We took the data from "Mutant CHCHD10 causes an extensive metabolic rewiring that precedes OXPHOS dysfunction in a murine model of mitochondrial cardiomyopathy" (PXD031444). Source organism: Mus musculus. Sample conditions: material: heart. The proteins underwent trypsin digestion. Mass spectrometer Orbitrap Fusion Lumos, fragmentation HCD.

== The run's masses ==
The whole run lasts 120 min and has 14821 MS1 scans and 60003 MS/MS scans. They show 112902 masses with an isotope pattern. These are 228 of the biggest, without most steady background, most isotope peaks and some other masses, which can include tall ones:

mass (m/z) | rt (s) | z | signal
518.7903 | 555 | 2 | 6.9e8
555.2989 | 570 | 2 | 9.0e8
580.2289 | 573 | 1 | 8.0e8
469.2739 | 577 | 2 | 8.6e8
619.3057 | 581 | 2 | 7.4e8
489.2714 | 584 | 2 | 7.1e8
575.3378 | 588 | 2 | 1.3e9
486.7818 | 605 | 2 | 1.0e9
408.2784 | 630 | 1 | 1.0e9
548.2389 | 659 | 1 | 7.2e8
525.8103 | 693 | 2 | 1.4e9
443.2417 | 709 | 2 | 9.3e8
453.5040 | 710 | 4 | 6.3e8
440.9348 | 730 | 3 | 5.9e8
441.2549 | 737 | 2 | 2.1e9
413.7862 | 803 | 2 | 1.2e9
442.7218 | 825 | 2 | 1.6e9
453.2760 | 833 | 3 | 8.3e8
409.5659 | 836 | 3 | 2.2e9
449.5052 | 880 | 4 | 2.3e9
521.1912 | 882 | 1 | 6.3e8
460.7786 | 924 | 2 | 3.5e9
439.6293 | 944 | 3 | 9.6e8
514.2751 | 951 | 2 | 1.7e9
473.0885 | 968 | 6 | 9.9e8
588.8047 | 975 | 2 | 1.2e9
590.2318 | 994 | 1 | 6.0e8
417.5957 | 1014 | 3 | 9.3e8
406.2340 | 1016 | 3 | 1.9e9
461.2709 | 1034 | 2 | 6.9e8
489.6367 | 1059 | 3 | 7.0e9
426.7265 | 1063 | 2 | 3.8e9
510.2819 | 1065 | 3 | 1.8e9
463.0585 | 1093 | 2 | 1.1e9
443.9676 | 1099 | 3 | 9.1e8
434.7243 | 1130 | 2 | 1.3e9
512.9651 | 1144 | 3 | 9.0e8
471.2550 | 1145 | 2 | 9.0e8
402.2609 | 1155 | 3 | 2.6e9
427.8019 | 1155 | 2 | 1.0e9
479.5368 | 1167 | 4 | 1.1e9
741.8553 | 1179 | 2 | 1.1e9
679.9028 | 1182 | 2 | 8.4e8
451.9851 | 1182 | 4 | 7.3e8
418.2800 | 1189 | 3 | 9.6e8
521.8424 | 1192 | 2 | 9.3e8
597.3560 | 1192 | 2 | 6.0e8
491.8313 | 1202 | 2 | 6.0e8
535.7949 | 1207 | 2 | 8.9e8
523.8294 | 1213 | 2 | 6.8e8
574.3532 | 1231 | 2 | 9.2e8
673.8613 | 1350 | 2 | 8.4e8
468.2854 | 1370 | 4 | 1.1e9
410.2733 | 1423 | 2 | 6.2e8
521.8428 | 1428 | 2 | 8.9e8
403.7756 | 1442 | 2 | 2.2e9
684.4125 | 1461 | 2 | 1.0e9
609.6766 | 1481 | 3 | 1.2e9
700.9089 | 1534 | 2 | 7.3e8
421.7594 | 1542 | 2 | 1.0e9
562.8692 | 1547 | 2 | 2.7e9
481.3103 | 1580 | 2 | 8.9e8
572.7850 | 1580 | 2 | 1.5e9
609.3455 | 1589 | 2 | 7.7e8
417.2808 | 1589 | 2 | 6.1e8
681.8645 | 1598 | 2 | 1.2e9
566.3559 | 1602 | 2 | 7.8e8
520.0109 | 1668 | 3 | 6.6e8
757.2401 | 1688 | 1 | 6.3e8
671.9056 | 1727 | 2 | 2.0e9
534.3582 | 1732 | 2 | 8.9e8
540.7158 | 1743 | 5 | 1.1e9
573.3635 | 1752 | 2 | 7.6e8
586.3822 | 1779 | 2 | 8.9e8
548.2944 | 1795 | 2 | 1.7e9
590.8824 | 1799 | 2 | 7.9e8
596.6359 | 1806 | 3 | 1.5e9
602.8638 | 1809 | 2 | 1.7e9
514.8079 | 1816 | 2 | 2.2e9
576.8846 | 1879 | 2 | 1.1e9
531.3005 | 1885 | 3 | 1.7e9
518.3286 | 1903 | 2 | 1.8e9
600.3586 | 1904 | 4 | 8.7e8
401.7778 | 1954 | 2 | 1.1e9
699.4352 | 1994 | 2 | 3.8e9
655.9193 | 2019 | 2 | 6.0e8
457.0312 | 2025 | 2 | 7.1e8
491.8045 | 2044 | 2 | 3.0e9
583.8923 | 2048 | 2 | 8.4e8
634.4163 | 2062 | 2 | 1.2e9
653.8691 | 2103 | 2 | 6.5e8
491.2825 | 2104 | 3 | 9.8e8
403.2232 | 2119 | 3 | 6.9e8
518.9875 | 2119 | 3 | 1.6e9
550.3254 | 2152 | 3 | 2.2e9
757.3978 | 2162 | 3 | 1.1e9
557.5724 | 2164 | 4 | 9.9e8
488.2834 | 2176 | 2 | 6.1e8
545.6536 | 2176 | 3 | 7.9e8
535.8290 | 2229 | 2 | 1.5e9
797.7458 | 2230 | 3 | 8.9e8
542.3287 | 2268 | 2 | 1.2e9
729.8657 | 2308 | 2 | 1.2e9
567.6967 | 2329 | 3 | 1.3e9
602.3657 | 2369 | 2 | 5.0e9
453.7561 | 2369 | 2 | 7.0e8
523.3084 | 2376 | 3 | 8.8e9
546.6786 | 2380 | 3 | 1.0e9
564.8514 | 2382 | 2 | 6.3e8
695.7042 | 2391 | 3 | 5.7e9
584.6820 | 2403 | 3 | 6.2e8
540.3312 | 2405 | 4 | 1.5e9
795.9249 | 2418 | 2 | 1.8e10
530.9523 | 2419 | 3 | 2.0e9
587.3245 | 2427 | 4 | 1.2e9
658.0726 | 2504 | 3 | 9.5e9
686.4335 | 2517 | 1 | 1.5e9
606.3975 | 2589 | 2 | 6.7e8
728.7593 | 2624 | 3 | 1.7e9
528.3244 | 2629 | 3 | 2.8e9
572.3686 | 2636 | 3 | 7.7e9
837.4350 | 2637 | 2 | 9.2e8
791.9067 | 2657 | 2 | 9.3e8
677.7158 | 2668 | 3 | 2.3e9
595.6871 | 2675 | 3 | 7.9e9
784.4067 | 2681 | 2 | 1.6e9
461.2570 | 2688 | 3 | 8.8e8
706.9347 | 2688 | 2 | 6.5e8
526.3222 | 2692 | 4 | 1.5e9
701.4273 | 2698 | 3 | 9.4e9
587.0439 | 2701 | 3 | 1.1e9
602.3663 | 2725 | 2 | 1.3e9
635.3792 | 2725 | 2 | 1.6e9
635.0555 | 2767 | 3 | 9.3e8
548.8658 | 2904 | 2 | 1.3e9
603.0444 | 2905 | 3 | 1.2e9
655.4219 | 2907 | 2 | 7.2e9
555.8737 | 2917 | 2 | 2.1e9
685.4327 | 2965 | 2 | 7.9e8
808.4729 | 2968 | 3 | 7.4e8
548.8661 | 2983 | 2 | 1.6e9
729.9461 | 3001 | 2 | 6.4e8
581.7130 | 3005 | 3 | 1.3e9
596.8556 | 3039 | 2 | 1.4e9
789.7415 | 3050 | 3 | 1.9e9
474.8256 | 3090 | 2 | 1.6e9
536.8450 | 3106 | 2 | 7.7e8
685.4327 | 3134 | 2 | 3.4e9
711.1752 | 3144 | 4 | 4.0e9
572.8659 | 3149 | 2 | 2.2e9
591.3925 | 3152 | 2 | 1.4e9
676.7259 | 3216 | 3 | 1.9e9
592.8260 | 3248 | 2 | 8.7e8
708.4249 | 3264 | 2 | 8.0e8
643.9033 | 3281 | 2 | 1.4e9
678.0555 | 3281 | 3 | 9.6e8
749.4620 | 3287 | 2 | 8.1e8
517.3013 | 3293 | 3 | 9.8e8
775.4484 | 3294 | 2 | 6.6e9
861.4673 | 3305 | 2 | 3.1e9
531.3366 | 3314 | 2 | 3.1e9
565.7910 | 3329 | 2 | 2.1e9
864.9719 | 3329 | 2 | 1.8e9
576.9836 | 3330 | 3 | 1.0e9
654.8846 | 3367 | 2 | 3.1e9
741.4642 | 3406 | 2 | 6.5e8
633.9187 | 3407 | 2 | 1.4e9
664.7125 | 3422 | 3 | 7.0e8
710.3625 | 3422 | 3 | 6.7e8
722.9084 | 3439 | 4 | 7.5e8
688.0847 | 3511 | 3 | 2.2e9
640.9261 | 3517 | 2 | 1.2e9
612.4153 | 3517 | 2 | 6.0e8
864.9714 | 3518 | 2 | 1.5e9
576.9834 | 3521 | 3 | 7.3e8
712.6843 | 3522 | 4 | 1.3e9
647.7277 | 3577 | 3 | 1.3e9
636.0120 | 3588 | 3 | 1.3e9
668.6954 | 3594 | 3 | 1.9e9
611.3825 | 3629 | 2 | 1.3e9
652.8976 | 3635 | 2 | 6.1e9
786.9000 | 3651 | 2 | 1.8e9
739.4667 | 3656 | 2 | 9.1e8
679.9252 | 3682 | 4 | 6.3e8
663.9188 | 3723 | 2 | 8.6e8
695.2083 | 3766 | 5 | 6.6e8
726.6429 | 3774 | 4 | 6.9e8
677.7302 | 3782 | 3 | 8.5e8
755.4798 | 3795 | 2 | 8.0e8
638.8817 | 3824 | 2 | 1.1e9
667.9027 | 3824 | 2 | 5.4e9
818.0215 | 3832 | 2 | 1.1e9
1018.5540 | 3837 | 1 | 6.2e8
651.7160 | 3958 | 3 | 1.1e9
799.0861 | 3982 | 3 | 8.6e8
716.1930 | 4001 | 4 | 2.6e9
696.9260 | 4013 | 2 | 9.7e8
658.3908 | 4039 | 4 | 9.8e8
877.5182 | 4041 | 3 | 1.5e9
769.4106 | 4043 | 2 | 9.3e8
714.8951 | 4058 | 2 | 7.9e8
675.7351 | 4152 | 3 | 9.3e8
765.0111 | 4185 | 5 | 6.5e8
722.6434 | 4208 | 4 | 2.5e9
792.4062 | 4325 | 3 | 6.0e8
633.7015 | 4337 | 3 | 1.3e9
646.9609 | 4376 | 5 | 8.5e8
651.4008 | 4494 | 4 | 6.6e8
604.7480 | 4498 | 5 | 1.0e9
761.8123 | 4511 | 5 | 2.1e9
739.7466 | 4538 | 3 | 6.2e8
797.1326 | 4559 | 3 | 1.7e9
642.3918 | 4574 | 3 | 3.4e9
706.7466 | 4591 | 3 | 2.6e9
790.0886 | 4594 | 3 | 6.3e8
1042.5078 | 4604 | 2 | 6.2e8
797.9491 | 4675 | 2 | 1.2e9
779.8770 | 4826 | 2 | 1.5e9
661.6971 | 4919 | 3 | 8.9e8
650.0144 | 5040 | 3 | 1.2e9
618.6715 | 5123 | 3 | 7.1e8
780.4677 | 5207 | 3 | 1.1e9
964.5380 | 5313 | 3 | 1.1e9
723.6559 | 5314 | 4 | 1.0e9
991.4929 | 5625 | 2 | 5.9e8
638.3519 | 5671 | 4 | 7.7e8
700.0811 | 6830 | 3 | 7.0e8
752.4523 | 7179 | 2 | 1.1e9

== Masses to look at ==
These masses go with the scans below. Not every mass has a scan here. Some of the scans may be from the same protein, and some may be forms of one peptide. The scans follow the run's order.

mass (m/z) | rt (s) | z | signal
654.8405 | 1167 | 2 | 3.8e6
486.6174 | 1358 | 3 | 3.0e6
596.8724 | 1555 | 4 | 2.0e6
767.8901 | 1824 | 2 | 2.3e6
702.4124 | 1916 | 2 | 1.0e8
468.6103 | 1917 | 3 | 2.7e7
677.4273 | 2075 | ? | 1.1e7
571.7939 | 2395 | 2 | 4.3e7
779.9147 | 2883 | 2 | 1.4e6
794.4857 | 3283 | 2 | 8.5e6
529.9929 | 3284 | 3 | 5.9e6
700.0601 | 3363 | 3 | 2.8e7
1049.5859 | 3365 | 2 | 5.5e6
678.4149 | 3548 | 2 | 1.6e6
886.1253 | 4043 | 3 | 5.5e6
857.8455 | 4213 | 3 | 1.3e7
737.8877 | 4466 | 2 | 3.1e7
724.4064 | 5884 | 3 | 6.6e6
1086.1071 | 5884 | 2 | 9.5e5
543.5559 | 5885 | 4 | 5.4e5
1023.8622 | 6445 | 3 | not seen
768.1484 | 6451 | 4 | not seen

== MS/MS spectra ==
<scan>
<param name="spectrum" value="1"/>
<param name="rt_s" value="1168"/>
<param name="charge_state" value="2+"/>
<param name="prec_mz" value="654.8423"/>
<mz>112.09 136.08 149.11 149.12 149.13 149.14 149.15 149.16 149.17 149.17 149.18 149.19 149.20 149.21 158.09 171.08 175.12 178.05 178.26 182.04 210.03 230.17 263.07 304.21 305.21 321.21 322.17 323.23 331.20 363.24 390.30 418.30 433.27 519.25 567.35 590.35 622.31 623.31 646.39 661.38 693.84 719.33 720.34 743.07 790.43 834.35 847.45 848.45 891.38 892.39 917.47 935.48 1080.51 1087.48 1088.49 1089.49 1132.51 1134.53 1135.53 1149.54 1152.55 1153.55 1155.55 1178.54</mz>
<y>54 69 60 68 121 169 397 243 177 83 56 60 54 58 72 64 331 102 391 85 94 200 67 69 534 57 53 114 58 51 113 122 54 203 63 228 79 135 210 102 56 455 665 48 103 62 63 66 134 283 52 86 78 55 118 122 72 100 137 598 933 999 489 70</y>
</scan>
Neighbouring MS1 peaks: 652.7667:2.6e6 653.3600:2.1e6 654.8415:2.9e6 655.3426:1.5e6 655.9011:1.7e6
What it could be: {"[+304.2071]-IGDAEGSAER": "99%"}
Source protein: F-box only protein 40 (Fbxo40, P62932)
Fragment assignments:
Imm-R-NH3 112.09
y1-NH3 158.09
y1 175.12
whole tag 305.21
a1 390.30
b1 418.30
y5 519.25
b3 590.35
b4 661.38
y7 719.33
b5 790.43
y8 834.35
b6 847.45
b6 iso1 848.45
y9 891.38

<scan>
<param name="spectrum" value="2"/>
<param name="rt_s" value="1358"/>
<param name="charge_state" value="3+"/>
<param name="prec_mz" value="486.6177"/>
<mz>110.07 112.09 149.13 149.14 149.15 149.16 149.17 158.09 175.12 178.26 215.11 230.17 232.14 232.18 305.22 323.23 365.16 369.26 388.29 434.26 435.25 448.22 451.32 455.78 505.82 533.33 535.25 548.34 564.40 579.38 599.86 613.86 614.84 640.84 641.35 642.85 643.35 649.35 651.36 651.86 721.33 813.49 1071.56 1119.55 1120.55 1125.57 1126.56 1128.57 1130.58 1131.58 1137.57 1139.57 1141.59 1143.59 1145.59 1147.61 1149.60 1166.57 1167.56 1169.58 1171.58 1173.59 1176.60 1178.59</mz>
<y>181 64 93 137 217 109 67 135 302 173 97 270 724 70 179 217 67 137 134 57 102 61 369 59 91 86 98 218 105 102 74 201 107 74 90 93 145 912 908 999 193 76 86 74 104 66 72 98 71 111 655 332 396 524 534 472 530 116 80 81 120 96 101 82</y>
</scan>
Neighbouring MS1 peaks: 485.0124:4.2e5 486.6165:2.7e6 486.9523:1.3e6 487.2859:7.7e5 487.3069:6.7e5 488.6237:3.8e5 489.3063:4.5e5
What it could be: {"[+304.2071]-K[+304.2071]WSSEGR": "99%"}
Source protein: Inactive ADP-ribosyltransferase ARH2 (Adprhl1, Q8BGK2)
Fragment assignments:
Imm-R-NH3 112.09
y1-NH3 158.09
y1 175.12
y2-NH3 215.11
y2 232.14
whole tag 305.22
b1++ 369.26
y4 448.22
b3++ 505.82
y5 535.25
b5++ 613.86
y6 721.33

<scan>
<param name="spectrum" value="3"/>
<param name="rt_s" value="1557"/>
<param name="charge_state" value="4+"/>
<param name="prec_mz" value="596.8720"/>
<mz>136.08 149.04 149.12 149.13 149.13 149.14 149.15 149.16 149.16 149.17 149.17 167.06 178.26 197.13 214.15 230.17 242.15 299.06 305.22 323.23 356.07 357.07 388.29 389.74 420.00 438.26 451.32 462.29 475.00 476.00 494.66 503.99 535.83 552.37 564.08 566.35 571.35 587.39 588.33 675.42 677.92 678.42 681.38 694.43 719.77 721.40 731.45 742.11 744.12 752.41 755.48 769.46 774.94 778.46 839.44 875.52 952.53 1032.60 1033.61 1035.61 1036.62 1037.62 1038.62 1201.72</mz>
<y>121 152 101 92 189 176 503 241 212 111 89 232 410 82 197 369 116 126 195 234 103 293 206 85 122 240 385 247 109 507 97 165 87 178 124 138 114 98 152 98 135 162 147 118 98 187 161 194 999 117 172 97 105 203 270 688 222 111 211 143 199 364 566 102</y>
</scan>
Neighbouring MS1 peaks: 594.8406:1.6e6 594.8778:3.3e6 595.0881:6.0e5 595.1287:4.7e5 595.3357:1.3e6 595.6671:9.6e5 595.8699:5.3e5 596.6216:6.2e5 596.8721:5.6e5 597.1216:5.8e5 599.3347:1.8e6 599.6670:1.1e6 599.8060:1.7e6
What it could be: {"[+304.2071]-GK[+304.2071]EPGK[+304.2071]PPETK[+304.2071]": "98%"}
Source protein: Triadin (Trdn, E9Q9K5)
Fragment assignments:
whole tag 305.22
y4++ 389.74
y5++ 438.26
y1 451.32
b3++ 462.29
b6+++ 503.99
y2 552.37
y8++ 731.45
b6++ 755.48
y4 778.46
y5 875.52

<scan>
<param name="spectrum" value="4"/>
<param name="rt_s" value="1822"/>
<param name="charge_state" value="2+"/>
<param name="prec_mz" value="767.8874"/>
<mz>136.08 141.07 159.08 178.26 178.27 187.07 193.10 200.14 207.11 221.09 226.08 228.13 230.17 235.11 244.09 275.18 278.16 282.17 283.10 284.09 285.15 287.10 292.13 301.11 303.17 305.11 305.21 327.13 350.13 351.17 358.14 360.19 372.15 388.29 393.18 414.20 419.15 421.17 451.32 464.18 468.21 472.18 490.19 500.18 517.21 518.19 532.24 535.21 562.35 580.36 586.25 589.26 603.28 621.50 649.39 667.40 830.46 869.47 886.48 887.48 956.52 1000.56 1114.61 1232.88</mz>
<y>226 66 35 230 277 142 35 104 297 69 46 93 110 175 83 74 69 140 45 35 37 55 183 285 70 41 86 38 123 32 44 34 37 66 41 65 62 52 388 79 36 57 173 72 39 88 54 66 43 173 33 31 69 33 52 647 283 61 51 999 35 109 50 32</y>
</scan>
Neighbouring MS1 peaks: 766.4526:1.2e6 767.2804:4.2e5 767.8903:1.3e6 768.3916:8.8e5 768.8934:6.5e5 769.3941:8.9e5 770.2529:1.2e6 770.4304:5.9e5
What it could be: {"AYGENIGYSEK[+304.2071]": "99%"}
Source protein: Sodium/potassium-transporting ATPase subunit beta-1 (Atp1b1, P14094)
Fragment assignments:
Imm-Y 136.08
int(GE-CO) 159.08
int(GE) 187.07
int(YG-CO) 193.10
int(NI-CO) 200.14
a2 207.11
int(YG) 221.09
int(EN-H2O) 226.08
int(NI) 228.13
b2 235.11
int(EN) 244.09
int(GEN-H2O) 283.10
int(NIG) 285.15
b3 292.13
int(GEN) 301.11
whole tag 305.21
int(YGE) 350.13
a4 393.18
int(GENI) 414.20
b4 421.17
y1 451.32
int(YGEN) 464.18
b5-H2O 517.21
b5-NH3 518.19
b5 535.21
y2-H2O 562.35
y2 580.36
y3-H2O 649.39
y3 667.40
y4 830.46
y5-H2O 869.47
y5 887.48
y6 1000.56
y7 1114.61

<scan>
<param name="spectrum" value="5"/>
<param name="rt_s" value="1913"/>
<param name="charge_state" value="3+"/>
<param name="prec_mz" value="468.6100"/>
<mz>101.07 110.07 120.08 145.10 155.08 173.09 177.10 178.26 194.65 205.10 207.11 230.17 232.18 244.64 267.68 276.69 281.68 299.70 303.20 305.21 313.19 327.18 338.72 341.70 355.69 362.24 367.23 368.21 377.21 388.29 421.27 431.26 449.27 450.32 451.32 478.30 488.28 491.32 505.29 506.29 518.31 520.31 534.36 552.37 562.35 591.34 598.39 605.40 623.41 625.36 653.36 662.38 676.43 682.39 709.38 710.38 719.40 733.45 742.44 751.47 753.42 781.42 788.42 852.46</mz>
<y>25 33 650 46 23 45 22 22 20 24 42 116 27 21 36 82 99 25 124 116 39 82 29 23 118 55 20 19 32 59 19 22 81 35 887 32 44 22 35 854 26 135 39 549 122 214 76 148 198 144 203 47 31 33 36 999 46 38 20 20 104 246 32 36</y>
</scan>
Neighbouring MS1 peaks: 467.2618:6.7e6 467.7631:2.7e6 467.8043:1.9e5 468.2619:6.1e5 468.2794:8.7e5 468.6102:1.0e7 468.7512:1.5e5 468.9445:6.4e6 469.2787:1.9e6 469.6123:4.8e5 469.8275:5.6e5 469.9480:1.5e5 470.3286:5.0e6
What it could be: {"[+304.2071]-GSGFGAATK[+304.2071]": "99%"}
Source protein: Inactive ADP-ribosyltransferase ARH2 (Adprhl1, Q8BGK2)
Fragment assignments:
Imm-F 120.08
int(AT-CO) 145.10
int(AT-H2O) 155.08
int(AT) 173.09
int(GF-CO) 177.10
int(GF) 205.10
y2-H2O++ 267.68
y2++ 276.69
y3-H2O++ 303.20
whole tag 305.21
y4-H2O++ 338.72
b1 362.24
y5-H2O++ 367.23
a2 421.27
b2-H2O 431.26
b2 449.27
y1 451.32
a3 478.30
b3-H2O 488.28
b3 506.29
y2-H2O 534.36
y2 552.37
y3-H2O 605.40
y3 623.41
a4 625.36
b4 653.36
y4-H2O 676.43
a5 682.39
b5 710.38
y5-H2O 733.45
y5 751.47
a6 753.42
b6 781.42
b7 852.46

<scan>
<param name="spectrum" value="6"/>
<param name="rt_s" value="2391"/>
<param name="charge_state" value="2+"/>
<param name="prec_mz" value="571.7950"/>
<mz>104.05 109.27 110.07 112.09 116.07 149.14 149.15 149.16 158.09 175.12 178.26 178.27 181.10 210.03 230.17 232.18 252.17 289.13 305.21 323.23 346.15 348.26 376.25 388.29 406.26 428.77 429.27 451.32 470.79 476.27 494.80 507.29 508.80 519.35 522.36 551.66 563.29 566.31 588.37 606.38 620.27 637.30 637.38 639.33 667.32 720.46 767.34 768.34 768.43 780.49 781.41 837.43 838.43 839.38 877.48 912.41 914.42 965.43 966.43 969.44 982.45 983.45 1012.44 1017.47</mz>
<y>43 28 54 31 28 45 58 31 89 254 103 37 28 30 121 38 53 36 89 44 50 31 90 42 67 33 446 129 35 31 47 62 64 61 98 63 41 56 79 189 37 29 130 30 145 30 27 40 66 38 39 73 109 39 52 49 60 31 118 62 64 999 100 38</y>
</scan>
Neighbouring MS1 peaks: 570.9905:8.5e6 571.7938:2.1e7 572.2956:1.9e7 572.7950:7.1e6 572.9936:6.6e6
What it could be: {"[+304.2071]-AMC[+57.0215]IGMR": "99%"}
Source protein: Inactive ADP-ribosyltransferase ARH2 (Adprhl1, Q8BGK2)
Fragment assignments:
Imm-M 104.05
Imm-R-NH3 112.09
y1-NH3 158.09
y1 175.12
y2-NH3 289.13
whole tag 305.21
y3-NH3 346.15
a1 348.26
b1 376.25
y4 476.27
b2 507.29
a3 639.33
b3 667.32
y6 767.34
b5 837.43

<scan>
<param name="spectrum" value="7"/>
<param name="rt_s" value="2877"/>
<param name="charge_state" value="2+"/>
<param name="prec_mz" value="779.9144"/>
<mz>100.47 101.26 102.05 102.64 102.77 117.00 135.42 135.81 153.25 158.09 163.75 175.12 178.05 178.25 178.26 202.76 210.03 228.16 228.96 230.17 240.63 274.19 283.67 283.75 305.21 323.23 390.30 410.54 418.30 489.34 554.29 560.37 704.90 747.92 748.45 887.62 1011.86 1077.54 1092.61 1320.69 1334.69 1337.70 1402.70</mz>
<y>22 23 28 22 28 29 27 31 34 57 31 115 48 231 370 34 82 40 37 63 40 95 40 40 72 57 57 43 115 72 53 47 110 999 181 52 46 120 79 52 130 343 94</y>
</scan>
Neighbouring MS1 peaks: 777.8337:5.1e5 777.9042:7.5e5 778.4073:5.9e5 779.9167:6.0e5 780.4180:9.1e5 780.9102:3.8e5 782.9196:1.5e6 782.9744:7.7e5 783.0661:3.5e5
What it could be: {"[+304.2071]-LAASFQSM[+15.9949]EVR": "60%"}
Source protein: Ras-related GTP-binding protein A (Rraga, Q80X95) (or a close relative), if the peptide is right
Fragment assignments:
Imm-E 102.05
y1-NH3 158.09
y1 175.12
y2 274.19
whole tag 305.21
a1 390.30
b1 418.30
b2 489.34
b3 560.37
precursor-CH4SO++ 747.92
y10-CH4SO 1077.54
b8-CH4SO 1092.61

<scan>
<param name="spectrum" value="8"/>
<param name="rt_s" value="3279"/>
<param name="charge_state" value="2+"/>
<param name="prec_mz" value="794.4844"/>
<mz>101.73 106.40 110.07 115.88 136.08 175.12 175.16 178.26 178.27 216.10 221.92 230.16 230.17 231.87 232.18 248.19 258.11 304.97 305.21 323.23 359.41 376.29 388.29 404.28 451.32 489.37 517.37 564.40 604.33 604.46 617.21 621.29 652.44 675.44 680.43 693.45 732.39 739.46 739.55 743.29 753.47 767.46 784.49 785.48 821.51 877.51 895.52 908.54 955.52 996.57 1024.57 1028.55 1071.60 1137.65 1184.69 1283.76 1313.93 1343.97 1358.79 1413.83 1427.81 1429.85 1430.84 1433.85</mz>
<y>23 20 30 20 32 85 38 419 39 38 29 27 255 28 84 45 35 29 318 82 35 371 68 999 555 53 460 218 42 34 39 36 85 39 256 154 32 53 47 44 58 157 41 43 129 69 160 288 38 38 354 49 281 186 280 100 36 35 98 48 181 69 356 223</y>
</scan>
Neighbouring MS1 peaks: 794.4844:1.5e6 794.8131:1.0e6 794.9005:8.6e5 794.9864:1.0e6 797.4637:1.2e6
What it could be: {"[+304.2071]-VIYSQELK[+304.2071]": "99%"}
Source protein: F-box only protein 40 (Fbxo40, P62932)
Fragment assignments:
Imm-Y 136.08
int(SQ) 216.10
int(QE) 258.11
whole tag 305.21
a1 376.29
b1 404.28
y1 451.32
a2 489.37
b2 517.37
y2 564.40
a3 652.44
y3-H2O 675.44
b3 680.43
y3 693.45
a4 739.46
b4 767.46
precursor-H2O++ 785.48
y4 821.51
b5-H2O 877.51
b5 895.52
y5 908.54
a6 996.57
b6 1024.57
y6 1071.60
b7 1137.65
y7 1184.69

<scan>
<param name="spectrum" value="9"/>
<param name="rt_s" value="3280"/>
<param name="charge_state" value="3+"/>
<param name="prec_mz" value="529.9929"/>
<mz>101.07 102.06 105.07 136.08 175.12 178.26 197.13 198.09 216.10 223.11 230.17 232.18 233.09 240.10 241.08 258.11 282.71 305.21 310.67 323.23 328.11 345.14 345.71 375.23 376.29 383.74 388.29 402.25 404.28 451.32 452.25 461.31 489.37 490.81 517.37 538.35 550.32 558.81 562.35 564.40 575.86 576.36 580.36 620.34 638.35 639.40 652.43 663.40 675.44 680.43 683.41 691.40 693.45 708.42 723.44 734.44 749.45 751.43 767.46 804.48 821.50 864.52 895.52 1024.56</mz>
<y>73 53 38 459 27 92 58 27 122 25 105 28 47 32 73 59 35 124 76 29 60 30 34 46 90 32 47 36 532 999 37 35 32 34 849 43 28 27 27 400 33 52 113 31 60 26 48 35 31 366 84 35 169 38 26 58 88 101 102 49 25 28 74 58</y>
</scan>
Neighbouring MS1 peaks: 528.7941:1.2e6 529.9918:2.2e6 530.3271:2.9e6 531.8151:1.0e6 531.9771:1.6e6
Same neutral mass as scan 8, in a different charge state and at about the same time. Shared peaks include that scan's b3, b4, b5, b6, y1, y2, y3 and y4.
What it could be: {"[+304.2071]-VIYSQELK[+304.2071]": "99%"}
Source protein: F-box only protein 40 (Fbxo40, P62932)
Fragment assignments:
Imm-Q 101.07
Imm-E 102.06
Imm-Y 136.08
int(SQ-H2O) 198.09
int(SQ) 216.10
int(QE-H2O) 240.10
int(QE) 258.11
y2++ 282.71
whole tag 305.21
int(SQE) 345.14
a1 376.29
y4-H2O++ 402.25
b1 404.28
y1 451.32
a2 489.37
b2 517.37
y2 564.40
a3 652.43
y3-H2O 675.44
b3 680.43
y3 693.45
b4-H2O 749.45
b4 767.46
y4-NH3 804.48
y4 821.50
b5 895.52
b6 1024.56

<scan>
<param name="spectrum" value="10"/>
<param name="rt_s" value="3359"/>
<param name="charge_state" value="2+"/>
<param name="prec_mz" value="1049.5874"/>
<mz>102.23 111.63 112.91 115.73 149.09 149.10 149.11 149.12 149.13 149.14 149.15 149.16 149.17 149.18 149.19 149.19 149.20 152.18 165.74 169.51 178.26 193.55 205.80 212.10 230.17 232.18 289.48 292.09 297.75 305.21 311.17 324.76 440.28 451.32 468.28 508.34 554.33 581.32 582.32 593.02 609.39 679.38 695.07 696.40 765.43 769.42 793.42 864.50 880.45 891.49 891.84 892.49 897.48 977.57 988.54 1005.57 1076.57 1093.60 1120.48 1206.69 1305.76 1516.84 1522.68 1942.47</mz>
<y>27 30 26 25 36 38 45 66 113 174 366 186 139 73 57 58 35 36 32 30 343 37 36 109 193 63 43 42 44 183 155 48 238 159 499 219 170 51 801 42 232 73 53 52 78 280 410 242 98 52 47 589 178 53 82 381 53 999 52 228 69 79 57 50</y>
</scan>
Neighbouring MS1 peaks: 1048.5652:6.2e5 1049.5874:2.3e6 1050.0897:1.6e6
What it could be: {"[+304.2071]-YNPNVLPVQC[+57.0215]TGK[+304.2071]": "99%"}
Source protein: Sodium/potassium-transporting ATPase subunit beta-1 (Atp1b1, P14094)
Fragment assignments:
int(NP) 212.10
whole tag 305.21
int(PNV) 311.17
a1 440.28
y1 451.32
b1 468.28
y2 508.34
a2 554.33
b2 582.32
y3 609.39
b3 679.38
a4 765.43
y4 769.42
b4 793.42
a5 864.50
y5-NH3 880.45
b5 892.49
y5 897.48
b6-NH3 988.54
b6 1005.57
y7-NH3 1076.57
y7 1093.60
y8 1206.69
y9 1305.76
y11 1516.84

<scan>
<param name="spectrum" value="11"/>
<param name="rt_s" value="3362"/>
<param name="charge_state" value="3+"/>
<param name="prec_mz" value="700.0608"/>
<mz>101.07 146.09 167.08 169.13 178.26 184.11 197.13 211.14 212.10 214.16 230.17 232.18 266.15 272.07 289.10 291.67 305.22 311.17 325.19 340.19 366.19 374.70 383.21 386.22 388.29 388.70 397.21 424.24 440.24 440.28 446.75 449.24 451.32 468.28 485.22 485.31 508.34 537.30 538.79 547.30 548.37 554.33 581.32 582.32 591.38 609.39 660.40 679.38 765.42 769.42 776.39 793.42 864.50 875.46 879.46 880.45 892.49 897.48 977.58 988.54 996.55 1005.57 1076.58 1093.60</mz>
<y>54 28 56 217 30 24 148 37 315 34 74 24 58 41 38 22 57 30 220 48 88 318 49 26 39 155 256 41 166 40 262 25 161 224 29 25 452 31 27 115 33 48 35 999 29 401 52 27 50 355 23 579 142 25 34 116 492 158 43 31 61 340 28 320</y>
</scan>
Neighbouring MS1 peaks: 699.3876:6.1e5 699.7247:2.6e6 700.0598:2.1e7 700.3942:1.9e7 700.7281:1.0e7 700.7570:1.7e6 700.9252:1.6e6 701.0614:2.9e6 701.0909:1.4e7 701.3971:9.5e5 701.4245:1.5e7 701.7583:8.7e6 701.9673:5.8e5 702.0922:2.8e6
The same neutral mass as scan 10, in a different charge state and at about the same time. The peaks in common include that scan's b5, b6, y1, y2, y3, y4, y5 and y7.
What it could be: {"[+304.2071]-YNPNVLPVQC[+57.0215]TGK[+304.2071]": "99%"}
Source protein: Sodium/potassium-transporting ATPase subunit beta-1 (Atp1b1, P14094)
Fragment assignments:
Imm-Q 101.07
int(PV-CO) 169.13
int(NP-CO) 184.11
int(PV) 197.13
int(LP) 211.14
int(NP) 212.10
int(QC[+57.0215]) 289.10
whole tag 305.22
int(PNV) 311.17
int(PVQ) 325.19
y5-H2O++ 440.24
a1 440.28
y5++ 449.24
y1 451.32
b1 468.28
int(PVQC[+57.0215]) 485.22
y2 508.34
y7-NH3++ 538.79
y7++ 547.30
a2 554.33
b2 582.32
y3-H2O 591.38
y3 609.39
b3 679.38
a4 765.42
y4 769.42
b4-NH3 776.39
b4 793.42
a5 864.50
b5-NH3 875.46
y5-H2O 879.46
y5-NH3 880.45
b5 892.49
y5 897.48
a6 977.58
b6-NH3 988.54
y6 996.55
b6 1005.57
y7-NH3 1076.58
y7 1093.60

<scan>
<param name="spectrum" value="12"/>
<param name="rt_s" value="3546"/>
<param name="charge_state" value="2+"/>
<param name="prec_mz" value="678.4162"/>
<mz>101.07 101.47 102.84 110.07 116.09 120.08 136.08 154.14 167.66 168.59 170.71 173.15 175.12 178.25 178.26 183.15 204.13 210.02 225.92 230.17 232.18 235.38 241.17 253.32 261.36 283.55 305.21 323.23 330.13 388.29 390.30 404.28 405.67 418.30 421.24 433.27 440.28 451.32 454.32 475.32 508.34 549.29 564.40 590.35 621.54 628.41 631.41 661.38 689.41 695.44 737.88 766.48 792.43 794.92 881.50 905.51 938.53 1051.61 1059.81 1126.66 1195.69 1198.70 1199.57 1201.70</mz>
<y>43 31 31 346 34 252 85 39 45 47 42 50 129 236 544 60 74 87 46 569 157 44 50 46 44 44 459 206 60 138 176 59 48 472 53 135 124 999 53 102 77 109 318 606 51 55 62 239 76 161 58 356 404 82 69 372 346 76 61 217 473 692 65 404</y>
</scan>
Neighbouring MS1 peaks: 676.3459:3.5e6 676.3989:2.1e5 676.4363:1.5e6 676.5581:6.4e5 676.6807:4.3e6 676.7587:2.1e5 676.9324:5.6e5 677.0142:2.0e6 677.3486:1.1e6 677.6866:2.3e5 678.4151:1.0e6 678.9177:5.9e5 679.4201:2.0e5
What it could be: {"[+304.2071]-LGDAMLK[+304.2071]": "99%"}
Source protein: F-box only protein 40 (Fbxo40, P62932)
Fragment assignments:
whole tag 305.21
a1 390.30
b1 418.30
y1 451.32
b2 475.32
y2 564.40
b3 590.35
b4 661.38
y3 695.44
y4 766.48
b5 792.43
y5 881.50
b6 905.51
y6 938.53

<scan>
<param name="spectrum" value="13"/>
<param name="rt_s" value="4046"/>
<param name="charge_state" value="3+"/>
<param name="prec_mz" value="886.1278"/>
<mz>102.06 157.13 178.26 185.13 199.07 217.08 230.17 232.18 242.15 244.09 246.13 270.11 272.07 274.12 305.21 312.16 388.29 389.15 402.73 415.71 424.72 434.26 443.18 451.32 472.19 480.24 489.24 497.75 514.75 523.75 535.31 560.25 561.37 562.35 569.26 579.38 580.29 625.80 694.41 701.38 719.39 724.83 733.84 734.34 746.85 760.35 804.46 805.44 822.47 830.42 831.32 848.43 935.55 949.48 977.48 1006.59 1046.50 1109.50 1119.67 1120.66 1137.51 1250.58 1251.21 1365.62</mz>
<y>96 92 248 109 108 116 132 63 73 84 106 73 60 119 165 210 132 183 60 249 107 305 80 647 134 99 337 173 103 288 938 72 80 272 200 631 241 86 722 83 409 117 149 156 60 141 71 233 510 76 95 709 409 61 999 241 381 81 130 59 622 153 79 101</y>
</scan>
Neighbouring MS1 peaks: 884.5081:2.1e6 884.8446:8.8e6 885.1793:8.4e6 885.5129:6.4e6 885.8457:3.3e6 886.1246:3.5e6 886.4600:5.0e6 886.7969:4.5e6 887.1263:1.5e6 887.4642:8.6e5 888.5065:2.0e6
What it could be: {"[+304.2071]-ETPSEEC[+57.0215]LDTALALQDQK[+304.2071]": "99%"}
Source protein: F-box only protein 40 (Fbxo40, P62932)
Fragment assignments:
Imm-E 102.06
int(AL-CO) 157.13
int(AL) 185.13
int(SE-H2O) 199.07
int(SE) 217.08
int(LQ) 242.15
int(QD) 244.09
int(C[+57.0215]L-CO) 246.13
int(C[+57.0215]L) 274.12
whole tag 305.21
int(C[+57.0215]LD) 389.15
y4-H2O++ 402.73
b1 434.26
int(PSEE) 443.18
y1 451.32
b2 535.31
y2-H2O 561.37
y2-NH3 562.35
y2 579.38
y3 694.41
b4-H2O 701.38
b4 719.39
y4-H2O 804.46
y4-NH3 805.44
y4 822.47
b5-H2O 830.42
b5 848.43
y5 935.55
a6 949.48
b6 977.48
y6 1006.59
y7 1119.67
b7 1137.51
b8 1250.58
b9 1365.62

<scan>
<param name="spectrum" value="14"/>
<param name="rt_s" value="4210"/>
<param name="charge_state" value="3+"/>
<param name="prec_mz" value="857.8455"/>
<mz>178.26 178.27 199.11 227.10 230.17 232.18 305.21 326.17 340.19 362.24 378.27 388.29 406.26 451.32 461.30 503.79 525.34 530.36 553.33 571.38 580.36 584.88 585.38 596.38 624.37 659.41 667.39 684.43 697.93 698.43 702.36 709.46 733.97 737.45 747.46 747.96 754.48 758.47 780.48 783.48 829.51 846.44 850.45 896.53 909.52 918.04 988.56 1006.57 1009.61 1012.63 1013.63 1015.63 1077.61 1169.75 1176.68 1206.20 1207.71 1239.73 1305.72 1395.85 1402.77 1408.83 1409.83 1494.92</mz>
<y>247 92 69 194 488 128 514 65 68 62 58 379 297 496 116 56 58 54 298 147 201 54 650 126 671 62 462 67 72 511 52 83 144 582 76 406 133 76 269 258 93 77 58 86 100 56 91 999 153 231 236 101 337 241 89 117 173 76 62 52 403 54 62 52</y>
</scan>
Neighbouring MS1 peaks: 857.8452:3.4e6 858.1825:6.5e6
What it could be: {"[+304.2071]-TFAIK[+304.2071]PEVAPELSEK[+304.2071]": "99%"}
Source protein: F-box only protein 40 (Fbxo40, P62932)
Fragment assignments:
int(PE-CO) 199.11
int(PE) 227.10
whole tag 305.21
int(PEV) 326.17
int(PEL) 340.19
a1 378.27
b1 406.26
y1 451.32
y6++ 503.79
a2 525.34
int(K[+304.2071]P) 530.36
b2 553.33
y2 580.36
b5++ 585.38
a3 596.38
b3 624.37
int(K[+304.2071]PE) 659.41
y3 667.39
b7++ 698.43
a4 709.46
b4 737.45
b8++ 747.96
int(K[+304.2071]PEV) 758.47
y4 780.48
b9++ 783.48
b11++ 896.53
y5 909.52
y11++ 918.04
y6-H2O 988.56
y6 1006.57
y7 1077.61
b5 1169.75
y8 1176.68
y9 1305.72
b7 1395.85
y10 1402.77
b8 1494.92

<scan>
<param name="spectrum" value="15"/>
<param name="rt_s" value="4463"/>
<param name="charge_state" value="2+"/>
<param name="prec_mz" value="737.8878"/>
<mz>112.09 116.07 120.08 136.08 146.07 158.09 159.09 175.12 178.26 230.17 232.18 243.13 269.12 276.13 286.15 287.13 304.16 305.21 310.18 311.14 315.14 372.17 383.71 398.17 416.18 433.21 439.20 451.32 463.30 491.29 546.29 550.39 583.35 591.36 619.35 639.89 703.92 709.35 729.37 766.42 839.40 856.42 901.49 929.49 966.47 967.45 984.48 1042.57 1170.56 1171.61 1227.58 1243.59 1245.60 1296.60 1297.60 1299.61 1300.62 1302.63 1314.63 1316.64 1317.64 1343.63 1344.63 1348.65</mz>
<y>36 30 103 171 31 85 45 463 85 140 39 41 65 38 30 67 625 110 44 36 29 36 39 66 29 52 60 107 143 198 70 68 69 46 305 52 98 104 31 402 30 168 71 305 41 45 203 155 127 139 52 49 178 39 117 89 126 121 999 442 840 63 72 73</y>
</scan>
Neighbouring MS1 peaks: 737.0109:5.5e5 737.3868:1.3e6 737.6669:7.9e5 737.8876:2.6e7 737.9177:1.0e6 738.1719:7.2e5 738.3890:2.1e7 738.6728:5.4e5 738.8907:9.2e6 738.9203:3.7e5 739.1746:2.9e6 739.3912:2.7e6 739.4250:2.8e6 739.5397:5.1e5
What it could be: {"[+304.2071]-WQFYLEER": "99%"}
Source protein: Inactive ADP-ribosyltransferase ARH2 (Adprhl1, Q8BGK2)
Fragment assignments:
Imm-R-NH3 112.09
Imm-F 120.08
Imm-Y 136.08
y1-NH3 158.09
Imm-W 159.09
y1 175.12
int(LE) 243.13
int(QF) 276.13
y2-H2O 286.15
y2-NH3 287.13
y2 304.16
whole tag 305.21
int(FY) 311.14
y3-NH3 416.18
y3 433.21
int(QFY) 439.20
a1 463.30
b1 491.29
y4 546.29
a2 591.36
b2 619.35
y5 709.35
precursor-NH3++ 729.37
b3 766.42
y6-NH3 839.40
y6 856.42
a4 901.49
b4 929.49
y7-H2O 966.47
y7-NH3 967.45
y7 984.48
b5 1042.57
b6 1171.61

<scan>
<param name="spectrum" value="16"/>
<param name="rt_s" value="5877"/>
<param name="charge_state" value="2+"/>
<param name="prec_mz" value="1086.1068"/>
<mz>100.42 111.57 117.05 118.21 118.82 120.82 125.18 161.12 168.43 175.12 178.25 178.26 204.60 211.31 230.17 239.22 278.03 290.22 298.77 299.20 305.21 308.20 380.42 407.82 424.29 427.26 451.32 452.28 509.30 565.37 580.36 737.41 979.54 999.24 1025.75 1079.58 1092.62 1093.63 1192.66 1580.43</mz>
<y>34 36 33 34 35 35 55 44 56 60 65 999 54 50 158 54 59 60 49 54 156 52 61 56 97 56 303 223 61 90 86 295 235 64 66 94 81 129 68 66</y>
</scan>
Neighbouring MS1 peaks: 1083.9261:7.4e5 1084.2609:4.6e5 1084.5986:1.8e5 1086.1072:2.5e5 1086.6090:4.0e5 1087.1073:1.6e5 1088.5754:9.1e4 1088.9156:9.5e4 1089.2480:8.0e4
What it could be: {"[+304.2071]-FLGDIEIWNQAEK[+304.2071]": "99%"}
Source protein: Threonine--tRNA ligase 1, cytoplasmic (Tars1, Q9D0R2)
Fragment assignments:
whole tag 305.21
a1 424.29
y1 451.32
b1 452.28
b2 565.37
y2 580.36
b4 737.41
b6 979.54
y6 1079.58
b7 1092.62
y7 1192.66

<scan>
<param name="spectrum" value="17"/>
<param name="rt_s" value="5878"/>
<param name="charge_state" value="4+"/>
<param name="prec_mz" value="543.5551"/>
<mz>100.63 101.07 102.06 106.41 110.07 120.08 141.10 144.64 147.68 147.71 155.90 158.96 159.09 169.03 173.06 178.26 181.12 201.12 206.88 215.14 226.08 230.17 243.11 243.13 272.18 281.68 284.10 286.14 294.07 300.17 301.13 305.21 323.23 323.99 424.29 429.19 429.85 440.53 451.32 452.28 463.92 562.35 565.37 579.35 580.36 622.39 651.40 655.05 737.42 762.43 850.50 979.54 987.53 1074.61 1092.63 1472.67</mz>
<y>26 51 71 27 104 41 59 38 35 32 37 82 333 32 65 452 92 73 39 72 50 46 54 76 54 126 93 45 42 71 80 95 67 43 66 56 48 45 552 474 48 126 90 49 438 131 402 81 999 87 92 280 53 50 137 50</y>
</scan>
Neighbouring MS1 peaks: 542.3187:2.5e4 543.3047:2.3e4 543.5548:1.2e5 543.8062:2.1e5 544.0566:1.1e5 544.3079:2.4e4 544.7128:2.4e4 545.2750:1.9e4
The same neutral mass as scan 16, at another charge and at about the same time. Shared peaks include scan 16's b1, b2, b4, b6, b7, y1 and y2.
What it could be: {"[+304.2071]-FLGDIEIWNQAEK[+304.2071]": "99%"}
Source protein: Threonine--tRNA ligase 1, cytoplasmic (Tars1, Q9D0R2)
Fragment assignments:
Imm-Q 101.07
Imm-E 102.06
Imm-F 120.08
Imm-W 159.09
int(GD) 173.06
int(IE-CO) 215.14
int(NQ) 243.11
int(IE) 243.13
int(IW-CO) 272.18
y2-H2O++ 281.68
int(LGD) 286.14
int(IW) 300.17
int(WN) 301.13
whole tag 305.21
a1 424.29
int(WNQ) 429.19
y1 451.32
b1 452.28
y2-H2O 562.35
b2 565.37
y2 580.36
b3 622.39
y3 651.40
b4 737.42
y4-NH3 762.43
b5 850.50
b6 979.54
b7-H2O 1074.61
b7 1092.63

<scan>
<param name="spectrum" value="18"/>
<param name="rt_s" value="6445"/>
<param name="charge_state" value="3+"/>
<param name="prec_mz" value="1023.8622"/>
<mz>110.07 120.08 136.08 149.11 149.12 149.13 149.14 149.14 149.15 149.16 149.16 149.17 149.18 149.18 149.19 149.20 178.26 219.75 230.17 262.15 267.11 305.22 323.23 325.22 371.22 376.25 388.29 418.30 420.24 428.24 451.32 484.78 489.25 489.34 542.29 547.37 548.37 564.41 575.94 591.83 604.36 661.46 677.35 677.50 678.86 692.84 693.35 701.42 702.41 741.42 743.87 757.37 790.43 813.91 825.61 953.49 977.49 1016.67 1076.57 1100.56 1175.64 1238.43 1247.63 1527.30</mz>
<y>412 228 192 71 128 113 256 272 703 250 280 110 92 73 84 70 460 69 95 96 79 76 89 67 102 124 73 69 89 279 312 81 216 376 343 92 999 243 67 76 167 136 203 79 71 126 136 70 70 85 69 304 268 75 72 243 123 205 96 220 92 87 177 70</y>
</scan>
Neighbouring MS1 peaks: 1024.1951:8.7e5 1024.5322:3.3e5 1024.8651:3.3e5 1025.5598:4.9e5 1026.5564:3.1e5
What it could be: {"[+304.2071]-DQELYFFHELSPGSC[+57.0215]FFLPK[+304.2071]": "99%"}
Source protein: Threonine--tRNA ligase 1, cytoplasmic (Tars1, Q9D0R2)
Fragment assignments:
Imm-H 110.07
Imm-F 120.08
Imm-Y 136.08
whole tag 305.22
b1 420.24
y1 451.32
y2 548.37
y3 661.46
b3 677.35
b8++ 692.84
b8++ iso1 693.35
b9++ 757.37
b4 790.43
b10++ 813.91
b5 953.49
b6 1100.56
b7 1247.63

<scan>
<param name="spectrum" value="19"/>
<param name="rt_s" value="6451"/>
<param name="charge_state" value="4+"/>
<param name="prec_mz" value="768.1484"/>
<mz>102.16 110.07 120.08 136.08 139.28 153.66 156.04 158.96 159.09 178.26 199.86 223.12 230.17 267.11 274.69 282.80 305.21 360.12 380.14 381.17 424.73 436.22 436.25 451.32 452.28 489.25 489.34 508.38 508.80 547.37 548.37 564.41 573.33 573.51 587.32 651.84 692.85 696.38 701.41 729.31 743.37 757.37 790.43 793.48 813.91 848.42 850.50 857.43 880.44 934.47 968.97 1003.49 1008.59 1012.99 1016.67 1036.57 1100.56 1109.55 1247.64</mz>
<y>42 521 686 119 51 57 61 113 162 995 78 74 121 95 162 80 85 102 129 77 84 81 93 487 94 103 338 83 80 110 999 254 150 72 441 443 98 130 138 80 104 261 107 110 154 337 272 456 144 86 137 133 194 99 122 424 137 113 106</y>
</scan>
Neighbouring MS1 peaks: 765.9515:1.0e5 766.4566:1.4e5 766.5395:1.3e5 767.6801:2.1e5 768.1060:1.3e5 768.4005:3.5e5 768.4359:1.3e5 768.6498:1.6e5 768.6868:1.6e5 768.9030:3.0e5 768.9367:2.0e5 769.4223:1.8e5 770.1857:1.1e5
Same neutral mass as scan 18, in a different charge state and at about the same time. Shared peaks include scan 18's b4, b6, b7, b8++, b9++, b10++, y1 and y2.
What it could be: {"[+304.2071]-DQELYFFHELSPGSC[+57.0215]FFLPK[+304.2071]": "99%"}
Source protein: Threonine--tRNA ligase 1, cytoplasmic (Tars1, Q9D0R2)
Fragment assignments:
Imm-H 110.07
Imm-F 120.08
Imm-Y 136.08
int(HE) 267.11
y2++ 274.69
whole tag 305.21
y1 451.32
y2 548.37
b8++ 692.85
b9++ 757.37
b4 790.43
b10++ 813.91
b11-H2O++ 848.42
b11++ 857.43
b13++ 934.47
b14-H2O++ 968.97
b6 1100.56
b7 1247.64

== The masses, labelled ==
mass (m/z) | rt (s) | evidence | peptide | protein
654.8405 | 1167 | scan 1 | [+304.2071]-IGDAEGSAER | Fbxo40
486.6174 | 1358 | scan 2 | [+304.2071]-K[+304.2071]WSSEGR | Adprhl1
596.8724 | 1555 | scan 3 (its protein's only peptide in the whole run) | [+304.2071]-GK[+304.2071]EPGK[+304.2071]PPETK[+304.2071] | Trdn (rests on one peptide)
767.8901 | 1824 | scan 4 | AYGENIGYSEK[+304.2071] | Atp1b1
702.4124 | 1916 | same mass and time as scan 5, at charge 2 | [+304.2071]-GSGFGAATK[+304.2071] | Adprhl1
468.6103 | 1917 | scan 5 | [+304.2071]-GSGFGAATK[+304.2071] | Adprhl1
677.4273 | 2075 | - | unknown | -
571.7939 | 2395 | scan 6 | [+304.2071]-AMC[+57.0215]IGMR | Adprhl1
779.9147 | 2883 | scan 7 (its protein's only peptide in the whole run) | [+304.2071]-LAASFQSM[+15.9949]EVR (uncertain) | Rraga (or a close relative), if the peptide is right (rests on one peptide)
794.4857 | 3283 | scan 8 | [+304.2071]-VIYSQELK[+304.2071] | Fbxo40
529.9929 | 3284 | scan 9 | [+304.2071]-VIYSQELK[+304.2071] | Fbxo40
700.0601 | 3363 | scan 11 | [+304.2071]-YNPNVLPVQC[+57.0215]TGK[+304.2071] | Atp1b1
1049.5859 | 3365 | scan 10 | [+304.2071]-YNPNVLPVQC[+57.0215]TGK[+304.2071] | Atp1b1
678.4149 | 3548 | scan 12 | [+304.2071]-LGDAMLK[+304.2071] | Fbxo40
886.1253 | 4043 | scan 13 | [+304.2071]-ETPSEEC[+57.0215]LDTALALQDQK[+304.2071] | Fbxo40
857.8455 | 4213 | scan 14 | [+304.2071]-TFAIK[+304.2071]PEVAPELSEK[+304.2071] | Fbxo40
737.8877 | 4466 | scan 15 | [+304.2071]-WQFYLEER | Adprhl1
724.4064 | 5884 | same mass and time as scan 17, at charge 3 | [+304.2071]-FLGDIEIWNQAEK[+304.2071] | Tars1
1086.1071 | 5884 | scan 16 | [+304.2071]-FLGDIEIWNQAEK[+304.2071] | Tars1
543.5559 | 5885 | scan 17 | [+304.2071]-FLGDIEIWNQAEK[+304.2071] | Tars1
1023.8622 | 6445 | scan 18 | [+304.2071]-DQELYFFHELSPGSC[+57.0215]FFLPK[+304.2071] | Tars1
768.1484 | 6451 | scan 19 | [+304.2071]-DQELYFFHELSPGSC[+57.0215]FFLPK[+304.2071] | Tars1

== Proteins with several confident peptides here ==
- Scans 1, 8, 9, 12, 13 and 14: 5 peptides of F-box only protein 40 (Fbxo40, P62932). These scans cover residues 118-135, 258-267, 364-370 and 536-558 of its 710 residues.
- Scans 2, 5, 6 and 15: 4 peptides of Inactive ADP-ribosyltransferase ARH2 (Adprhl1, Q8BGK2). These scans cover residues 126-141, 227-234 and 261-267 of its 353 residues.
- Scans 4, 10 and 11: 2 peptides of Sodium/potassium-transporting ATPase subunit beta-1 (Atp1b1, P14094). These scans cover residues 205-217 and 279-289 of its 304 residues.
- Scans 16, 17, 18 and 19: 2 peptides of Threonine--tRNA ligase 1, cytoplasmic (Tars1, Q9D0R2). These scans cover residues 328-347 and 504-516 of its 722 residues.